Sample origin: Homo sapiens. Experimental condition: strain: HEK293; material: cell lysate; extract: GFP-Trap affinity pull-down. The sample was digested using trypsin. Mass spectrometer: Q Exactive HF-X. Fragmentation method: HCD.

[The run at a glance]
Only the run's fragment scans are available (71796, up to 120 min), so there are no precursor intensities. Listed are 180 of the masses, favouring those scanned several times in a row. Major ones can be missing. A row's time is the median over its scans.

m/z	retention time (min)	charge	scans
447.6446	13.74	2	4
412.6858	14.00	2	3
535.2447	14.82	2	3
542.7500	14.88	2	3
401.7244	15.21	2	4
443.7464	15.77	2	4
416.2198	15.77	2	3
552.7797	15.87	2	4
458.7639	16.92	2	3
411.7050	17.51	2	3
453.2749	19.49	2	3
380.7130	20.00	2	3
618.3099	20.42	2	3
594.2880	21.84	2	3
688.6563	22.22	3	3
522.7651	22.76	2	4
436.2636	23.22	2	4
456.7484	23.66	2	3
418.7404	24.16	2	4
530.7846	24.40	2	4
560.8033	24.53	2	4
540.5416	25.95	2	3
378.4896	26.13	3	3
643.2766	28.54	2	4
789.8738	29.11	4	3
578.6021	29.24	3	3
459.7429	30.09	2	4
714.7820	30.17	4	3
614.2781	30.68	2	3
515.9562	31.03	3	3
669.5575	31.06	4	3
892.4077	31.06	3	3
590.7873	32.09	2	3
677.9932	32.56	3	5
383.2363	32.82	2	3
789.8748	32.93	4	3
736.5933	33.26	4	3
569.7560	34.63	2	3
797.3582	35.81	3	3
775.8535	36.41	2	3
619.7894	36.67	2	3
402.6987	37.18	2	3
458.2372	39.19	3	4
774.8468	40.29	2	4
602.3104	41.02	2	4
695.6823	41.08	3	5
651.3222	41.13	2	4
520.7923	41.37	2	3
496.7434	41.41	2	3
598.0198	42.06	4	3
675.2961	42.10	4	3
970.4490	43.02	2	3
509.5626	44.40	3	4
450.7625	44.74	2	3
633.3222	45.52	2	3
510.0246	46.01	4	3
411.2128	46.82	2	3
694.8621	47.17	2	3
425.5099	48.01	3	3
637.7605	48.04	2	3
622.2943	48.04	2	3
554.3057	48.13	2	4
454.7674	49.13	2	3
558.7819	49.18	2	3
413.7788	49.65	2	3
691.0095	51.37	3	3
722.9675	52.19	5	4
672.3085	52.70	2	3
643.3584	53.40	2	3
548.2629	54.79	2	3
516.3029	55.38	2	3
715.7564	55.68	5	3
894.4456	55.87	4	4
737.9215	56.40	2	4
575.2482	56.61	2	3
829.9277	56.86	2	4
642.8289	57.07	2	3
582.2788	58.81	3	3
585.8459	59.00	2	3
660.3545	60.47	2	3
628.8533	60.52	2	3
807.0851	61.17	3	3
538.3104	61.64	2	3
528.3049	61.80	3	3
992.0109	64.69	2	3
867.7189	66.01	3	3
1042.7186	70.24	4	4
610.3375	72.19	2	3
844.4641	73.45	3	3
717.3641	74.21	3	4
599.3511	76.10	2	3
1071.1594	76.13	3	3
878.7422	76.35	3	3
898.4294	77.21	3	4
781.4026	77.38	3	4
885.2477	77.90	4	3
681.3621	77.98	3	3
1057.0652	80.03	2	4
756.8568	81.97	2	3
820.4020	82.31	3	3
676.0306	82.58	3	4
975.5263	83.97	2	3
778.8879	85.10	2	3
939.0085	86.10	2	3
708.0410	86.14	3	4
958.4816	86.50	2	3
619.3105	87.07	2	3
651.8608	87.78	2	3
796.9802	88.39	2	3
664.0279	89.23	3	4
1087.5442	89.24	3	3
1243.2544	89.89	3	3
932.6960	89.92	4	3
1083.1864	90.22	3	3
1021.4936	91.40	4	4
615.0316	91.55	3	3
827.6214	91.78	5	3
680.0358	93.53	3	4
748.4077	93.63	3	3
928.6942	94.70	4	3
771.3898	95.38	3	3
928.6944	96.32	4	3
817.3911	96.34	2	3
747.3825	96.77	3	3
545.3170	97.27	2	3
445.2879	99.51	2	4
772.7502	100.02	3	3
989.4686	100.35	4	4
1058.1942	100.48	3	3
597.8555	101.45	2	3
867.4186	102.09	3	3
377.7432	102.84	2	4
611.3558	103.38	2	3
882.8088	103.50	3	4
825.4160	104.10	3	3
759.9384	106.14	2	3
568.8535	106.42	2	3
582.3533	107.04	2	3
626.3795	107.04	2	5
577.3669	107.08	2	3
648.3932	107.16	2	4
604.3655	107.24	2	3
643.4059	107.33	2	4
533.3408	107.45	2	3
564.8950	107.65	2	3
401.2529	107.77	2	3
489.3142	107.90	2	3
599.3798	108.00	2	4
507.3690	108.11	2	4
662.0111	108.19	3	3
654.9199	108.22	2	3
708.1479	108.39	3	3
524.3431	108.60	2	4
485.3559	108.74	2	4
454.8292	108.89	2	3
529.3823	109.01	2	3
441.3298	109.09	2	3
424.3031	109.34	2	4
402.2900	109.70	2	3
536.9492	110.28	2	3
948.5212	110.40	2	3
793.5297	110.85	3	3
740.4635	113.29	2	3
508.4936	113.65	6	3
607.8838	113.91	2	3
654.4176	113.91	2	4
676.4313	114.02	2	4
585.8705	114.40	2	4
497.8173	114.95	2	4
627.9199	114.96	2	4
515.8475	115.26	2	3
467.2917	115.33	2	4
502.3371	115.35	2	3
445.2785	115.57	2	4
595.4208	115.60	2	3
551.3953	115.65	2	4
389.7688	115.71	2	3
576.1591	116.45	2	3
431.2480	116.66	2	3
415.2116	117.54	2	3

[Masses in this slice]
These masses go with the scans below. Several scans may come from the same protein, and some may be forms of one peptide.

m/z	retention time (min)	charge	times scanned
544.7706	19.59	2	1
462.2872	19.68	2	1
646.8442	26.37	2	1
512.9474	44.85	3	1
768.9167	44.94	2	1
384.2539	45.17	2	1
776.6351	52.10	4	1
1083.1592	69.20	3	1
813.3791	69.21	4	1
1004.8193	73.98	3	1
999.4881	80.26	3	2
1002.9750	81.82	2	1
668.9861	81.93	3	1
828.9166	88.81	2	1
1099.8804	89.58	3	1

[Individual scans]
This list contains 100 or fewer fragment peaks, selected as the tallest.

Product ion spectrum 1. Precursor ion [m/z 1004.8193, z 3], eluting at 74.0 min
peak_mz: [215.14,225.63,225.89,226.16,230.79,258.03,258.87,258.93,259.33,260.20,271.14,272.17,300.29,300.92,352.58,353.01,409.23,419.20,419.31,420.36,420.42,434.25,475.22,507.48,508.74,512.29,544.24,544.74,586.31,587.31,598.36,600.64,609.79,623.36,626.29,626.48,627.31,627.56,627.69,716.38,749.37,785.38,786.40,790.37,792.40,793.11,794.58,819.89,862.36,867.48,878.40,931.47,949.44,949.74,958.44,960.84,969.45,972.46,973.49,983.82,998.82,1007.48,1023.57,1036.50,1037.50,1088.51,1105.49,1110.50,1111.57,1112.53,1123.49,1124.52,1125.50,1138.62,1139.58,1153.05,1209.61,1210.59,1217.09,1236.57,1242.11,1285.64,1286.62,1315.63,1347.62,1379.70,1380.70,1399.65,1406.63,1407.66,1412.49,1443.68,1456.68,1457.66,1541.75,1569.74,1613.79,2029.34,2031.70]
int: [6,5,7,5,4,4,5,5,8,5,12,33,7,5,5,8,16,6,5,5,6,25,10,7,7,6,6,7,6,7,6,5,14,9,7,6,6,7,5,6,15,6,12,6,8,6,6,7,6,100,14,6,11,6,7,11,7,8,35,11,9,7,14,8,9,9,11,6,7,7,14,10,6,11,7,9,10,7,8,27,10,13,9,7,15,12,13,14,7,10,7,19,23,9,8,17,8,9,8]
Peak assignments: 272.17 y2 | 409.23 y3 | 623.36 y5 | 867.48 y7 | 434.25 y7 2+ | 1023.57 y9 | 512.29 y9 2+ | 1138.62 y10 | 1285.64 y11 | 1443.68 y13 | 1613.79 y15 | 749.37 b6 | 878.40 b7 | 949.44 b8 | 475.22 b8 2+ | 1123.49 b10 | 1236.57 b11 | 1399.65 b12 | 1456.68 b13 | 1569.74 b14 | 785.38 b14 2+ | 1379.70 y13-CH4SO | 1105.49 b10-H2O | 609.79 b11-H2O 2+ | 819.89 b15-H2O 2+ | 1541.75 a14 | 998.82 p-H2O 3+ | 215.14 int. TL | 1380.70 y13-CH4SO 13C
Hits:
- RNDSIYEASSLYGISAM(ox)DGVPFTLHPR, probability 99%
Source protein: Multivesicular body subunit 12A (MVB12A, Q96EY5)

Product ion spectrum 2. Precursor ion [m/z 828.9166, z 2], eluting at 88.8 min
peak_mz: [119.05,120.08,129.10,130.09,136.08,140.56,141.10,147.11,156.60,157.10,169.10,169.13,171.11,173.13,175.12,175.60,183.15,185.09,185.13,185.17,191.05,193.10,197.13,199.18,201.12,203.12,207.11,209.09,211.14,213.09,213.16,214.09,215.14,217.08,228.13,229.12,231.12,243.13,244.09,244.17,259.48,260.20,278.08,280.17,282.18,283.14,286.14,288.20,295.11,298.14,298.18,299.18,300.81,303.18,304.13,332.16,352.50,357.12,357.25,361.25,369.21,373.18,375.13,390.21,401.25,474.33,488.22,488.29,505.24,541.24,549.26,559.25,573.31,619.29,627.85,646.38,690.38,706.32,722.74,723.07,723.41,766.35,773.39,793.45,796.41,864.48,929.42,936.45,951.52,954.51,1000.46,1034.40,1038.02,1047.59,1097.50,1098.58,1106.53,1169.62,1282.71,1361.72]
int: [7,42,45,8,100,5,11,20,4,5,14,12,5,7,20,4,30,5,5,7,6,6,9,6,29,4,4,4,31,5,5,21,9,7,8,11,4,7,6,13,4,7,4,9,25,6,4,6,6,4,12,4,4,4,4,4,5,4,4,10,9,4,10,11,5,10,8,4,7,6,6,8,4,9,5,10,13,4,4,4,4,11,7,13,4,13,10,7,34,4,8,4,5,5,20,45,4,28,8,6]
Peak assignments: 147.11 y1 | 260.20 y2 | 361.25 y3 | 474.33 y4 | 646.38 y6 | 793.45 y7 | 864.48 y8 | 951.52 y9 | 1098.58 y10 | 1169.62 y11 | 1282.71 y12 | 690.38 y13 2+ | 191.05 b2 | 278.08 b3 | 375.13 b4 | 488.22 b5 | 559.25 b6 | 706.32 b7 | 129.10 y1-H2O | 130.09 y1-NH3 | 357.12 b4-H2O | 541.24 b6-H2O | 280.17 int. SPL-H2O | 282.18 int. PLA | 298.18 int. SPL | 369.21 int. SPLA | 120.08 imm(F)
Hits:
- SCSPLAFSAFGDLTIK, probability 99%
Source protein: Multivesicular body subunit 12A (MVB12A, Q96EY5)

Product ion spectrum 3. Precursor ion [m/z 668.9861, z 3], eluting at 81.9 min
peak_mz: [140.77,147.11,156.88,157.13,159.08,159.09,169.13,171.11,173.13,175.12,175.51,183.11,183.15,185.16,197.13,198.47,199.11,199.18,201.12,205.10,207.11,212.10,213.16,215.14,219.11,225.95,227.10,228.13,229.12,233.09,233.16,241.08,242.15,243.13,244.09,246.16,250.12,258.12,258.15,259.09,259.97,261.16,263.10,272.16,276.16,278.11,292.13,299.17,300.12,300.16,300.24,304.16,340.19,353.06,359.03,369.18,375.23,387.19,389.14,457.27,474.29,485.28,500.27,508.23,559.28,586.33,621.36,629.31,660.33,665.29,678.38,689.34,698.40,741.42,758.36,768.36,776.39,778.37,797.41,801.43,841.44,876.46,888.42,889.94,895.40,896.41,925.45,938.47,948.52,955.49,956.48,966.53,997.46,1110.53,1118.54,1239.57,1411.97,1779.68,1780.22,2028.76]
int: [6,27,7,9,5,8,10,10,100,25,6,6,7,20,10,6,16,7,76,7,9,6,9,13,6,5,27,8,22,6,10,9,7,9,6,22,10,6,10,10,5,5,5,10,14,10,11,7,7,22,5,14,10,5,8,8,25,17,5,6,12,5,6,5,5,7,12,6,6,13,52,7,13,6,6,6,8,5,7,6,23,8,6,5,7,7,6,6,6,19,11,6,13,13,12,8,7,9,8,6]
Peak assignments: 147.11 y1 | 276.16 y2 | 375.23 y3 | 474.29 y4 | 621.36 y5 | 678.38 y6 | 841.44 y7 | 955.49 y8 | 1118.54 y9 | 201.12 b2 | 272.16 b3 | 387.19 b4 | 500.27 b5 | 629.31 b6 | 758.36 b7 | 258.15 y2-H2O | 938.47 y8-NH3 | 183.11 b2-H2O | 369.18 b4-H2O | 173.13 a2 | 300.16 int. LAD | 304.16 int. GFV
Hits:
- SLADIEEEYNYGFVVEK, probability 99%
Source protein: Multivesicular body subunit 12A (MVB12A, Q96EY5)

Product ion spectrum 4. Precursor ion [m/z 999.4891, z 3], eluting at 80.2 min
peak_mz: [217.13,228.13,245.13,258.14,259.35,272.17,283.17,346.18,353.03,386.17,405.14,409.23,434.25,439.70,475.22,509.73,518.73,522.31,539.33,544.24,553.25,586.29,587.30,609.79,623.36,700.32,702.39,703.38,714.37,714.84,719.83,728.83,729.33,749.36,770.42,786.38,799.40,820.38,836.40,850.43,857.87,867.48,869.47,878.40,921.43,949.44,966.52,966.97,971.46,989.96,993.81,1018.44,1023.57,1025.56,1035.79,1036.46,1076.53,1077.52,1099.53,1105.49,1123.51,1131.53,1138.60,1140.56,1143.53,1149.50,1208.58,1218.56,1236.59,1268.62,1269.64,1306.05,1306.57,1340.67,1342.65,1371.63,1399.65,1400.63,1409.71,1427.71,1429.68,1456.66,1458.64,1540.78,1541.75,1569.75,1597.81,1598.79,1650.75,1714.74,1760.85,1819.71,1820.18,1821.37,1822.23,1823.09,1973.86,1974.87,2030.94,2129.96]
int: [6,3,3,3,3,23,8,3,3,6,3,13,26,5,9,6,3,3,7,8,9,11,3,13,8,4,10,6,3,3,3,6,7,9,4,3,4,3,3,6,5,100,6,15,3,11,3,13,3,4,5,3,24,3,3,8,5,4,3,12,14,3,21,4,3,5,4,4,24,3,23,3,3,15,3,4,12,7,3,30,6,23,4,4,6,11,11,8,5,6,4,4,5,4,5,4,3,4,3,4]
Relative to scan 1, the neutral mass is about 15.99 Da lighter. Recurring here: that scan's b14, y2, y3, y5, y7, y7 2+, y9 and y10. Shifted by that mass: that scan's y11 to 1269.64, y13 to 1427.71, y15 to 1597.81.
Peak assignments: 272.17 y2 | 409.23 y3 | 522.31 y4 | 623.36 y5 | 770.42 y6 | 867.48 y7 | 434.25 y7 2+ | 1023.57 y9 | 1138.60 y10 | 1269.64 y11 | 1340.67 y12 | 1427.71 y13 | 714.37 y13 2+ | 1540.78 y14 | 1597.81 y15 | 799.40 y15 2+ | 1760.85 y16 | 386.17 b3 | 586.29 b5 | 749.36 b6 | 878.40 b7 | 439.70 b7 2+ | 949.44 b8 | 475.22 b8 2+ | 1036.46 b9 | 518.73 b9 2+ | 1123.51 b10 | 1236.59 b11 | 1399.65 b12 | 700.32 b12 2+ | 1456.66 b13 | 728.83 b13 2+ | 1569.75 b14 | 1973.86 b18 | 2030.94 b19 | 2129.96 b20 | 1409.71 y13-H2O | 509.73 b9-H2O 2+ | 1105.49 b10-H2O | 553.25 b10-H2O 2+ | 1218.56 b11-H2O | 609.79 b11-H2O 2+ | 719.83 b13-H2O 2+ | 820.38 b15-NH3 2+ | 921.43 b17-NH3 2+ | 1541.75 a14 | 993.81 p-NH3 3+ | 217.13 int. PF-CO | 245.13 int. PF | 258.14 int. GIS | 346.18 int. PFT | 405.14 int. SAMD | 729.33 b13 2+ 13C | 1974.87 b18 13C
Hits:
- RNDSIYEASSLYGISAMDGVPFTLHPR, probability 99%
Source protein: Multivesicular body subunit 12A (MVB12A, Q96EY5)

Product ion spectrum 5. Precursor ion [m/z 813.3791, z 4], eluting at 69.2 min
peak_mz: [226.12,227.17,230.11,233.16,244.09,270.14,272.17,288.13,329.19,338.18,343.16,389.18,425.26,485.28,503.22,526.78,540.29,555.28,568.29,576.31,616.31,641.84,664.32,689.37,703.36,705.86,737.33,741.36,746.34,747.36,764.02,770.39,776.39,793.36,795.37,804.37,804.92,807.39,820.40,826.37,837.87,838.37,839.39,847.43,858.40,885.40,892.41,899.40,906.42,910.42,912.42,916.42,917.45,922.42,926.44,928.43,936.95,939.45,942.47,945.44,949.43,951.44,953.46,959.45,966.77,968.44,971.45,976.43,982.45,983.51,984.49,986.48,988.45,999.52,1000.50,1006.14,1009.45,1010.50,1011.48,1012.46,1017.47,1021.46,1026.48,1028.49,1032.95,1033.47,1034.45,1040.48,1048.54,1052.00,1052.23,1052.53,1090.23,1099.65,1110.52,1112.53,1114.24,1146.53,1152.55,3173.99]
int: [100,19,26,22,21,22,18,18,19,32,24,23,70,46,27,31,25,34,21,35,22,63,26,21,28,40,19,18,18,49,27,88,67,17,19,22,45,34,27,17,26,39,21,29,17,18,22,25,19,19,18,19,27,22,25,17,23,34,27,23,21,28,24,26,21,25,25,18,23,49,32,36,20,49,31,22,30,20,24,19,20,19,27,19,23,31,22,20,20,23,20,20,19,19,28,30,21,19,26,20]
Peak assignments: 329.19 y3 | 555.28 y5 | 741.36 y6 | 926.44 y9 | 1110.52 y11 | 747.36 y14 2+ | 1112.53 b11 | 641.84 b13 2+ | 820.40 b18 2+ | 906.42 b20 2+ | 795.37 y7-NH3 | 807.39 b9-H2O
Hits:
- VRGGGPAETTWLGEGGGGDGYYPSGGAWPEPGR picked at isotope +3, probability 90%
Source protein: BAG family molecular chaperone regulator 4 (BAG4, O95429)

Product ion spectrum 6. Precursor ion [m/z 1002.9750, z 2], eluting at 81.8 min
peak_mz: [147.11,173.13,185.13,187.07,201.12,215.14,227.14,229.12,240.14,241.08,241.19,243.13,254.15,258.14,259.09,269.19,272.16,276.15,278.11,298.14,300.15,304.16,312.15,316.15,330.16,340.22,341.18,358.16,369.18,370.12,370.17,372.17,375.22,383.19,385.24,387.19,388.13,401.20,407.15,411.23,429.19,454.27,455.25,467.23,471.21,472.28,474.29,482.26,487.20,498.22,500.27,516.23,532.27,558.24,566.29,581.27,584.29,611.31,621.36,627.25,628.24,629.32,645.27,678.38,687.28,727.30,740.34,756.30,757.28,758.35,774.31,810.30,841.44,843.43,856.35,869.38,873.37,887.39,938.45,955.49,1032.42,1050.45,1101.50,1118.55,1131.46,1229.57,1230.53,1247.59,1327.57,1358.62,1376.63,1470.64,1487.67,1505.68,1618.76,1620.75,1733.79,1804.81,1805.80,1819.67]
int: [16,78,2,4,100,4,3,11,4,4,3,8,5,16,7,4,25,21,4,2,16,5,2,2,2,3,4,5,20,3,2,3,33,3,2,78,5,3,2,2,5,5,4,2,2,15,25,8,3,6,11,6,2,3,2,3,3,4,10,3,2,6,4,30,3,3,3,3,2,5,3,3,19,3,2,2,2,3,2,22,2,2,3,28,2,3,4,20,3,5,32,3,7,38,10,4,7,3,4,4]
The same neutral mass as scan 3, in a different charge state and at about the same time. Recurring here: that scan's y2, y3, y4, y5, y6, y7, y8 and y9.
Peak assignments: 147.11 y1 | 276.15 y2 | 375.22 y3 | 474.29 y4 | 621.36 y5 | 678.38 y6 | 841.44 y7 | 955.49 y8 | 1118.55 y9 | 1247.59 y10 | 1376.63 y11 | 1505.68 y12 | 1618.76 y13 | 1733.79 y14 | 1804.81 y15 | 201.12 b2 | 272.16 b3 | 387.19 b4 | 500.27 b5 | 629.32 b6 | 758.35 b7 | 1050.45 b9 | 1327.57 b11 | 258.14 y2-H2O | 1358.62 y11-H2O | 1487.67 y12-H2O | 254.15 b3-H2O | 369.18 b4-H2O | 482.26 b5-H2O | 740.34 b7-H2O | 173.13 a2 | 472.28 a5 | 185.13 int. LA | 187.07 int. AD | 215.14 int. IE-CO | 229.12 int. DI | 241.08 int. EE-H2O | 243.13 int. IE | 259.09 int. EE | 278.11 int. YN | 300.15 int. LAD | 304.16 int. GFV | 358.16 int. DIE | 370.12 int. EEE-H2O | 372.17 int. IEE | 388.13 int. EEE | 407.15 int. EYN | 429.19 int. ADIE | 467.23 int. YGFV | 1805.80 y15 13C
Hits:
- SLADIEEEYNYGFVVEK, probability 99%
Source protein: Multivesicular body subunit 12A (MVB12A, Q96EY5)

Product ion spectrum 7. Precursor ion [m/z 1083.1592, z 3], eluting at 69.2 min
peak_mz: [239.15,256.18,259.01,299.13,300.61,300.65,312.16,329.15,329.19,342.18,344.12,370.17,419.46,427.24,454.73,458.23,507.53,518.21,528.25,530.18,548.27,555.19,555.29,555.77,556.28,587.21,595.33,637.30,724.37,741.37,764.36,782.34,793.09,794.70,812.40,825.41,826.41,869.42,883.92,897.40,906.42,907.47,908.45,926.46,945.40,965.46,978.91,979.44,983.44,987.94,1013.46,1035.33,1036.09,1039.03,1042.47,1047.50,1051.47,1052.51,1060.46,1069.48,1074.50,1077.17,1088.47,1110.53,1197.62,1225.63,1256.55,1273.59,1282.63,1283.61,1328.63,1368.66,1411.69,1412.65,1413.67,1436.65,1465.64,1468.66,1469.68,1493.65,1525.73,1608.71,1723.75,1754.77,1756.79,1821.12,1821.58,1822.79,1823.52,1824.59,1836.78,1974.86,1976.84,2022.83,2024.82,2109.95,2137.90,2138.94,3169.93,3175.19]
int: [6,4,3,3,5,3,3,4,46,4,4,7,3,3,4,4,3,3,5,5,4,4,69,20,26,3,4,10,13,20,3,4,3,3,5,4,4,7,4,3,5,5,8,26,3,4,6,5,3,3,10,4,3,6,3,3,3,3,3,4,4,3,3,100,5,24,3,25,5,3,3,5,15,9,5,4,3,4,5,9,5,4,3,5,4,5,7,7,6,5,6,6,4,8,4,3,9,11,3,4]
Peak assignments: 329.19 y3 | 458.23 y4 | 555.29 y5 | 741.37 y6 | 812.40 y7 | 869.42 y8 | 1013.46 y10 | 1110.53 y11 | 555.77 y11 2+ | 1273.59 y12 | 637.30 y12 2+ | 1436.65 y13 | 1493.65 y14 | 1608.71 y15 | 1836.78 y19 | 2022.83 y21 | 256.18 b2 | 427.24 b5 | 595.33 b7 | 724.37 b8 | 825.41 b9 | 926.46 b10 | 1225.63 b12 | 1282.63 b13 | 1411.69 b14 | 1525.73 b16 | 1754.77 b19 | 906.42 b20 2+ | 1974.86 b21 | 987.94 b21 2+ | 1069.48 b22 2+ | 312.16 y3-NH3 | 1256.55 y12-NH3 | 239.15 b2-NH3 | 908.45 b10-H2O | 454.73 b10-H2O 2+ | 548.27 b11-NH3 2+ | 897.40 b20-H2O 2+ | 979.44 b21-NH3 2+ | 1060.46 b22-H2O 2+ | 1197.62 a12 | 1077.17 p-H2O 3+ | 299.13 int. PSGG | 370.17 int. PSGGA | 826.41 b9 13C
Hits:
- VRGGGPAETTWLGEGGGGDGYYPSGGAWPEPGR, probability 90%
Source protein: BAG family molecular chaperone regulator 4 (BAG4, O95429)

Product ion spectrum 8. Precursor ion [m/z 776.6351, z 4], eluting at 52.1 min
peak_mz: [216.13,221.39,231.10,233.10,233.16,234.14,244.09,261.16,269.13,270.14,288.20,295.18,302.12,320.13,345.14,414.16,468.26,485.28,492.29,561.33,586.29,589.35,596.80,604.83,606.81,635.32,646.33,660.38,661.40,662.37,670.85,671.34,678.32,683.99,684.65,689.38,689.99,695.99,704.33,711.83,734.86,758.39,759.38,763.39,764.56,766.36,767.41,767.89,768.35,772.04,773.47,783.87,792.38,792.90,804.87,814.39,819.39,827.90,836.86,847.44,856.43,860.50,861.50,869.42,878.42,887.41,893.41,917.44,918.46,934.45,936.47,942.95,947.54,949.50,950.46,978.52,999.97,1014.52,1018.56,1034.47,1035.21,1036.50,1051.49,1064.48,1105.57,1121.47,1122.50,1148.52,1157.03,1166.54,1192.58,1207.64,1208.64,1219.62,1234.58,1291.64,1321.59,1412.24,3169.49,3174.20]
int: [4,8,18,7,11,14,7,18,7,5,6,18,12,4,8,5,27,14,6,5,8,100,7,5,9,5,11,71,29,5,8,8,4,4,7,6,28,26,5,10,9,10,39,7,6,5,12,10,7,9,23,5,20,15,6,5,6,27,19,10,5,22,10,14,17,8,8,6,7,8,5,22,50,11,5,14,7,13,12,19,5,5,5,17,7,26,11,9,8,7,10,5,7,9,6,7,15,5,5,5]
Peak assignments: 288.20 y2 | 492.29 y4 | 589.35 y5 | 295.18 y5 2+ | 660.38 y6 | 773.47 y7 | 860.50 y8 | 947.54 y9 | 1018.56 y10 | 1219.62 y12 | 485.28 b4 | 606.81 b10 2+ | 635.32 b11 2+ | 670.85 b12 2+ | 734.86 b13 2+ | 792.38 b14 2+ | 827.90 b15 2+ | 878.42 b16 2+ | 942.95 b17 2+ | 999.97 b18 2+ | 695.99 b19 3+ | 783.87 b14-NH3 2+ | 819.39 b15-NH3 2+ | 869.42 b16-H2O 2+ | 934.45 b17-NH3 2+ | 1034.47 b19-H2O 2+ | 1157.03 b22-H2O 2+ | 231.10 int. TE | 233.16 int. FI-CO | 244.09 int. EN | 261.16 int. FI | 345.14 int. TEN
Hits:
- KQVENKENIEGAQDATENSASSLAPGFIR, probability 99%
Source protein: Tyrosine-protein kinase ABL2 (ABL2, P42684)

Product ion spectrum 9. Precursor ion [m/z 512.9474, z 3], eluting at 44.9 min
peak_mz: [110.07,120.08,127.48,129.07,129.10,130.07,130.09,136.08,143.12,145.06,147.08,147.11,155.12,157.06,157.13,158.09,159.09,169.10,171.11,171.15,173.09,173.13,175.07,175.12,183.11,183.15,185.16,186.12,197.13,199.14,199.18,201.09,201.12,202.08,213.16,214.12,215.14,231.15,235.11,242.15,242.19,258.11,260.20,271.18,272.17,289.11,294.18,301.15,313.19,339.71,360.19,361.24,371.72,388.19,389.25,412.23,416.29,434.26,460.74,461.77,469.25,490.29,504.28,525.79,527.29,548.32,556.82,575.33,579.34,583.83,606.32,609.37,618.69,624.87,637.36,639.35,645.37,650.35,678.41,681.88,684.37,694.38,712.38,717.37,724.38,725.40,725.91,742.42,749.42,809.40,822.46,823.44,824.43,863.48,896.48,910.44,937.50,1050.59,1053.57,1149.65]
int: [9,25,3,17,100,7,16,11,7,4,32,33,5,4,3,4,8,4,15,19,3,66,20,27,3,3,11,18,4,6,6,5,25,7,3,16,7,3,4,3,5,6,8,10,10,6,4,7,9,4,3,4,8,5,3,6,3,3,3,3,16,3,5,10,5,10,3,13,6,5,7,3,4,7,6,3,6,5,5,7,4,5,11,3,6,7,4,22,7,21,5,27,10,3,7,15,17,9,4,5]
Peak assignments: 147.11 y1 | 260.20 y2 | 361.24 y3 | 490.29 y4 | 637.36 y5 | 809.40 y7 | 937.50 y8 | 469.25 y8 2+ | 1050.59 y9 | 525.79 y9 2+ | 1149.65 y10 | 575.33 y10 2+ | 624.87 y11 2+ | 681.88 y12 2+ | 725.40 y13 2+ | 175.07 b2 | 289.11 b3 | 388.19 b4 | 129.10 y1-H2O | 130.09 y1-NH3 | 242.19 y2-H2O | 460.74 y8-NH3 2+ | 157.06 b2-H2O | 147.08 a2 | 360.19 a4 | 301.15 int. SNV | 313.19 int. NVV | 120.08 imm(F)
Hits:
- SSNVVIKGDFETIK, probability 99%
Source protein: Lymphokine-activated killer T-cell-originated protein kinase (PBK, Q96KB5)

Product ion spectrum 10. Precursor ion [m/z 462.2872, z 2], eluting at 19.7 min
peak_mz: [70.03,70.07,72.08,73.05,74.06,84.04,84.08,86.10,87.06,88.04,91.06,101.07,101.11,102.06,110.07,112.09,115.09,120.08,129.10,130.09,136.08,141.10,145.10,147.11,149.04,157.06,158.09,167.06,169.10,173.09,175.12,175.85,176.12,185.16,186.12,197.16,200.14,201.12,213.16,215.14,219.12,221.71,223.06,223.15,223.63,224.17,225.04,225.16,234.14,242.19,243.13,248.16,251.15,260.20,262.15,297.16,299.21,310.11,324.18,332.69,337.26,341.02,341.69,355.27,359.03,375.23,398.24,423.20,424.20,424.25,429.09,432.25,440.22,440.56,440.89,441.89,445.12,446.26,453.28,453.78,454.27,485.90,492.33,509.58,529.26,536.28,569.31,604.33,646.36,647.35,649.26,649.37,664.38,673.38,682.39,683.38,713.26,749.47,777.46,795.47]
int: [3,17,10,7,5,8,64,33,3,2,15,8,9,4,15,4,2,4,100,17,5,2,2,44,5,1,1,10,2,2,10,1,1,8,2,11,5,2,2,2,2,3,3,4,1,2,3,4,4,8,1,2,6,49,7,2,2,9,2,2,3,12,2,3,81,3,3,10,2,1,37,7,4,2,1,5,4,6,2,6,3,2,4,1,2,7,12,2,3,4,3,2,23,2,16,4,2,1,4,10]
Peak assignments: 147.11 y1 | 260.20 y2 | 375.23 y3 | 432.25 y4 | 569.31 y5 | 682.39 y6 | 341.69 y6 2+ | 795.47 y7 | 398.24 y7 2+ | 242.19 b2 | 355.27 b3 | 492.33 b4 | 664.38 b6 | 332.69 b6 2+ | 777.46 b7 | 129.10 y1-H2O | 130.09 y1-NH3 | 224.17 b2-H2O | 225.16 b2-NH3 | 337.26 b3-H2O | 646.36 b6-H2O | 647.35 b6-NH3 | 324.18 b6-NH3 2+ | 101.11 a1 | 749.47 a7 | 453.28 p-H2O 2+ | 453.78 p-NH3 2+ | 310.11 int. HGD | 423.20 int. LHGD | 84.08 imm(K-NH3) | 86.10 imm(L/I) | 88.04 imm(D) | 110.07 imm(H)
Hits:
- KLLHGDIK, probability 99%
Source protein: Lymphokine-activated killer T-cell-originated protein kinase (PBK, Q96KB5)

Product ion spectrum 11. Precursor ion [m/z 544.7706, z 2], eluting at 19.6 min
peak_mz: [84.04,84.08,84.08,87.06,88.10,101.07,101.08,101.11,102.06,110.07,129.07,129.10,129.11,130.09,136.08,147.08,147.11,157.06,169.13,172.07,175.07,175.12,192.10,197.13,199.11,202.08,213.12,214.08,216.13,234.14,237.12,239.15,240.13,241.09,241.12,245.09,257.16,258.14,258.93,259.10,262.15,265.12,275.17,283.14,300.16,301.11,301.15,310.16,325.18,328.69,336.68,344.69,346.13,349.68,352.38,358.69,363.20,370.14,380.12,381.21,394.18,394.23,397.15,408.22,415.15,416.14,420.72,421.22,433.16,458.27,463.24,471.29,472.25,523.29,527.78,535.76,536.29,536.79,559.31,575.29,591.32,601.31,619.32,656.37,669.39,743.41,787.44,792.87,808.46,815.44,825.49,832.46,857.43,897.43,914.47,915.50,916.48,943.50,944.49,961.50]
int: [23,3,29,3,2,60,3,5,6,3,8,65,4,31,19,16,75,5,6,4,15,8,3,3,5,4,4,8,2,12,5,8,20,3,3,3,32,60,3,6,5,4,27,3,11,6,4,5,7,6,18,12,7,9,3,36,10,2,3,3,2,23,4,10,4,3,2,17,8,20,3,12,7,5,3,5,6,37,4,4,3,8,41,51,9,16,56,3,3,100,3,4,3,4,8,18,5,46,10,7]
Peak assignments: 175.12 y1 | 262.15 y2 | 458.27 y4 | 559.31 y5 | 656.37 y6 | 328.69 y6 2+ | 743.41 y7 | 857.43 y8 | 914.47 y9 | 175.07 b2 | 346.13 b4 | 433.16 b5 | 363.20 y7-H2O 2+ | 420.72 y8-NH3 2+ | 897.43 y9-NH3 | 157.06 b2-H2O | 214.08 b3-H2O | 415.15 b5-H2O | 416.14 b5-NH3 | 147.08 a2 | 535.76 p-H2O 2+ | 87.06 imm(N) | 129.11 imm(R)
Hits:
- SSGNSPTPVSR, probability 99%
Source protein: BAG family molecular chaperone regulator 4 (BAG4, O95429)

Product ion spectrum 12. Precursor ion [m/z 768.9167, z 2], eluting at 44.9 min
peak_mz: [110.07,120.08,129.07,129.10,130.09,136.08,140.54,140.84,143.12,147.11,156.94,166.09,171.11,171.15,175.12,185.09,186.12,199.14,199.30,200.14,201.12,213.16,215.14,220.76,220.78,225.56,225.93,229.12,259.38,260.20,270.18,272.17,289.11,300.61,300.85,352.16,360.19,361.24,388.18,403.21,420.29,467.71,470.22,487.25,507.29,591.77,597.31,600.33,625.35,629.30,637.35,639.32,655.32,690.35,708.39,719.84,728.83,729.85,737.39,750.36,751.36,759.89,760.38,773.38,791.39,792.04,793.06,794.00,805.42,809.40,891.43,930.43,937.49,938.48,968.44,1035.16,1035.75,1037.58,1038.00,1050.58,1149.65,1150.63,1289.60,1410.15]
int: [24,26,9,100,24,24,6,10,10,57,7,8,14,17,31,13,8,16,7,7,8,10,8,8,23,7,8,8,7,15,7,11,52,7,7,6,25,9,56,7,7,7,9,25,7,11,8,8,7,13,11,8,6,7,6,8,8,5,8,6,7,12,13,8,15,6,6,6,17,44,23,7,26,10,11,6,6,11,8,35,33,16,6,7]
Same neutral mass as scan 9, at another charge and at about the same time. Recurring here: scan 9's y1, y2, y3, y5, y7, y8, y9 and y10.
Peak assignments: 147.11 y1 | 260.20 y2 | 361.24 y3 | 637.35 y5 | 809.40 y7 | 937.49 y8 | 1050.58 y9 | 1149.65 y10 | 289.11 b3 | 388.18 b4 | 487.25 b5 | 600.33 b6 | 639.32 b12 2+ | 129.10 y1-H2O | 130.09 y1-NH3 | 791.39 y7-H2O | 470.22 b5-NH3 | 360.19 a4 | 120.08 imm(F)
Hits:
- SSNVVIKGDFETIK, probability 99%
Source protein: Lymphokine-activated killer T-cell-originated protein kinase (PBK, Q96KB5)

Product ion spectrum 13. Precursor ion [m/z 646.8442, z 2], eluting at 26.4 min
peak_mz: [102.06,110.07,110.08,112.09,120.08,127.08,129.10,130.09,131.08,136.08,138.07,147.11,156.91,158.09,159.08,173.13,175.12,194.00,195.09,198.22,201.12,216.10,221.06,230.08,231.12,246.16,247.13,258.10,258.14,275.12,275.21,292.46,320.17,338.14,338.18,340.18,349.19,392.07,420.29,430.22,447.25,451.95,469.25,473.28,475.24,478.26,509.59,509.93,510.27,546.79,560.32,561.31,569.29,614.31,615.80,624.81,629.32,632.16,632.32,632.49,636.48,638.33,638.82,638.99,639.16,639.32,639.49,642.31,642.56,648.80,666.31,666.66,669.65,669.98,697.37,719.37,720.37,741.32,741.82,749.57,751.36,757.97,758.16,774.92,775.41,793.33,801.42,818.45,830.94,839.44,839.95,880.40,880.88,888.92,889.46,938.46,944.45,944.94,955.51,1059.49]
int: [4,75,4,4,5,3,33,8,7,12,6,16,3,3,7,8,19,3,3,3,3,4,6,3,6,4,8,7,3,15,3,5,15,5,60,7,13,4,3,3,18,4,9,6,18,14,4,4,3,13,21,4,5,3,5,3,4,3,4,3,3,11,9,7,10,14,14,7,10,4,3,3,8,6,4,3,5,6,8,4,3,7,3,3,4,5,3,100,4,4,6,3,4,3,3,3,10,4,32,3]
Peak assignments: 175.12 y1 | 818.45 y7 | 546.79 y9 2+ | 201.12 b2 | 338.18 b3 | 475.24 b4 | 955.51 b9 | 478.26 b9 2+ | 158.09 y1-NH3 | 801.42 y7-NH3 | 320.17 b3-H2O | 469.25 b9-H2O 2+ | 173.13 a2 | 447.25 a4 | 638.33 p-NH3 2+ | 247.13 int. HH-CO | 275.12 int. HH | 110.07 imm(H) | 112.09 imm(R-NH3) | 136.08 imm(Y)
Hits:
- SLHHPNIVGYR, probability 85%
Source protein: Lymphokine-activated killer T-cell-originated protein kinase (PBK, Q96KB5)

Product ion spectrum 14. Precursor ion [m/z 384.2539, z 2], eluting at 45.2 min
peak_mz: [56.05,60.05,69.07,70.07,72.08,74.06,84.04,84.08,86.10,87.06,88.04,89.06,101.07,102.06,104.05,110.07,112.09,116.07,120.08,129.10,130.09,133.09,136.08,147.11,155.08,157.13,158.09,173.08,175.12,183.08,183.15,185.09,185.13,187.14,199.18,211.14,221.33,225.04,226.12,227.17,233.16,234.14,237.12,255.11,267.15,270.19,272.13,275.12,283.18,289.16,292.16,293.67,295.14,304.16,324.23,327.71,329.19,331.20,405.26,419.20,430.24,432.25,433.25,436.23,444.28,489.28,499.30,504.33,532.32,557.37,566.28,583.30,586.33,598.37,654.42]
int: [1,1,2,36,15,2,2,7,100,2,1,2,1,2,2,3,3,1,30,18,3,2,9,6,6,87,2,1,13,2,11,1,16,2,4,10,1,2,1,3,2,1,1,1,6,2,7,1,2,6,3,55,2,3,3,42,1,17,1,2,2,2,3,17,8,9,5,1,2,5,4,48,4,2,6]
Peak assignments: 147.11 y1 | 234.14 y2 | 331.20 y3 | 444.28 y4 | 557.37 y5 | 654.42 y6 | 327.71 y6 2+ | 211.14 b2 | 324.23 b3 | 129.10 y1-H2O | 130.09 y1-NH3 | 183.15 a2 | 60.05 imm(S) | 70.07 imm(P) | 84.08 imm(K-NH3) | 86.10 imm(L/I)
Hits:
- LPILPSK, probability 90%
Source protein: Tyrosine-protein kinase ABL2 (ABL2, P42684) (or a close relative)

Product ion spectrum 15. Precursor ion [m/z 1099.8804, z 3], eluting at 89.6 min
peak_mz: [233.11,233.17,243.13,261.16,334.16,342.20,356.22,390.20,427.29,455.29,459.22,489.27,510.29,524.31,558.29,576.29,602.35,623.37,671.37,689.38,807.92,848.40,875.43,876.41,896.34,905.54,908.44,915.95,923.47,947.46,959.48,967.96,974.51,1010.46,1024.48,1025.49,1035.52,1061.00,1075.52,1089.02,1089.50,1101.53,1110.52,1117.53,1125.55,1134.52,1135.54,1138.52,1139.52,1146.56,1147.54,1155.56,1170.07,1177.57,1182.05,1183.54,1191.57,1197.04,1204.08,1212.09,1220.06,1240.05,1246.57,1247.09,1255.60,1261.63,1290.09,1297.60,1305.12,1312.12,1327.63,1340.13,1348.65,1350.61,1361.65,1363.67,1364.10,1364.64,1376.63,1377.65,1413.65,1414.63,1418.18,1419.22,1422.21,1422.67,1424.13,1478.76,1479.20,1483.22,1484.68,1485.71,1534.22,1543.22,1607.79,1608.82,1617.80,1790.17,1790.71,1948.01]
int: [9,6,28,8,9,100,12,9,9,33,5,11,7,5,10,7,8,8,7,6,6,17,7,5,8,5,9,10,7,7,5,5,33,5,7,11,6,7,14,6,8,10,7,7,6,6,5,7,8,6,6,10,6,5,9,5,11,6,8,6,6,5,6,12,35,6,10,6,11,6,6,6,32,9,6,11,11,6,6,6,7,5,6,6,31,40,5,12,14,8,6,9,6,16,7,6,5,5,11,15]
Peak assignments: 233.11 y2 | 334.16 y3 | 576.29 y5 | 875.43 y8 | 1948.01 y18 | 974.51 y18 2+ | 1204.08 y22 2+ | 1255.60 y23 2+ | 1305.12 y24 2+ | 1348.65 y25 2+ | 1543.22 y28 2+ | 342.20 b3 | 455.29 b4 | 602.35 b5 | 689.38 b6 | 1350.61 b12 | 1155.56 b21 2+ | 1212.09 b22 2+ | 1261.63 b23 2+ | 1361.65 b25 2+ | 558.29 y5-H2O | 1246.57 y23-H2O 2+ | 1247.09 y23-NH3 2+ | 1340.13 y25-NH3 2+ | 1413.65 y26-NH3 2+ | 1534.22 y28-H2O 2+ | 671.37 b6-H2O | 1146.56 b21-H2O 2+ | 427.29 a4 | 233.17 int. LF-CO | 243.13 int. IE | 261.16 int. LF | 356.22 int. IEL | 390.20 int. ELF
Hits:
- VIELFSVCTNEDPKDRPSAAHIVEALETDV, probability 90%
Source protein: Lymphokine-activated killer T-cell-originated protein kinase (PBK, Q96KB5)

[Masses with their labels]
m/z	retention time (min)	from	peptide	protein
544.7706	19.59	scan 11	SSGNSPTPVSR	BAG4
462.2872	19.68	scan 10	KLLHGDIK	PBK
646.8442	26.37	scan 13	SLHHPNIVGYR	PBK
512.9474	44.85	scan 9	SSNVVIKGDFETIK	PBK
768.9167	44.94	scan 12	SSNVVIKGDFETIK	PBK
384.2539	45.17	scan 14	LPILPSK	ABL2 (or a close relative)
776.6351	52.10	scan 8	KQVENKENIEGAQDATENSASSLAPGFIR	ABL2
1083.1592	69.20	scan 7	VRGGGPAETTWLGEGGGGDGYYPSGGAWPEPGR	BAG4
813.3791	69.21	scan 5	VRGGGPAETTWLGEGGGGDGYYPSGGAWPEPGR picked at isotope +3	BAG4
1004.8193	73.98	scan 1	RNDSIYEASSLYGISAM(ox)DGVPFTLHPR	MVB12A
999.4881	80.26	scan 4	RNDSIYEASSLYGISAMDGVPFTLHPR	MVB12A
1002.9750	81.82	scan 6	SLADIEEEYNYGFVVEK	MVB12A
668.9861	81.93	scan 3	SLADIEEEYNYGFVVEK	MVB12A
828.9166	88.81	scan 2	SCSPLAFSAFGDLTIK	MVB12A
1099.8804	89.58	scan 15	VIELFSVCTNEDPKDRPSAAHIVEALETDV	PBK

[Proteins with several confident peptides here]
- Scans 1, 2, 3, 4 and 6: 3 peptides of Multivesicular body subunit 12A (MVB12A, Q96EY5). These scans cover residues 199-225 and 230-262 of its 273 residues.
- Scans 5, 7 and 11: 2 peptides of BAG family molecular chaperone regulator 4 (BAG4, O95429). These scans cover residues 52-84 and 175-185 of its 457 residues.
- Scans 8 and 14: 2 peptides of Tyrosine-protein kinase ABL2 (ABL2, P42684). These scans cover residues 572-578 and 584-612 of its 1182 residues. 1 of the peptides could also come from a close relative.
- Scans 9, 10, 12, 13 and 15: 4 peptides of Lymphokine-activated killer T-cell-originated protein kinase (PBK, Q96KB5). These scans cover residues 91-101, 162-183 and 293-322 of its 322 residues.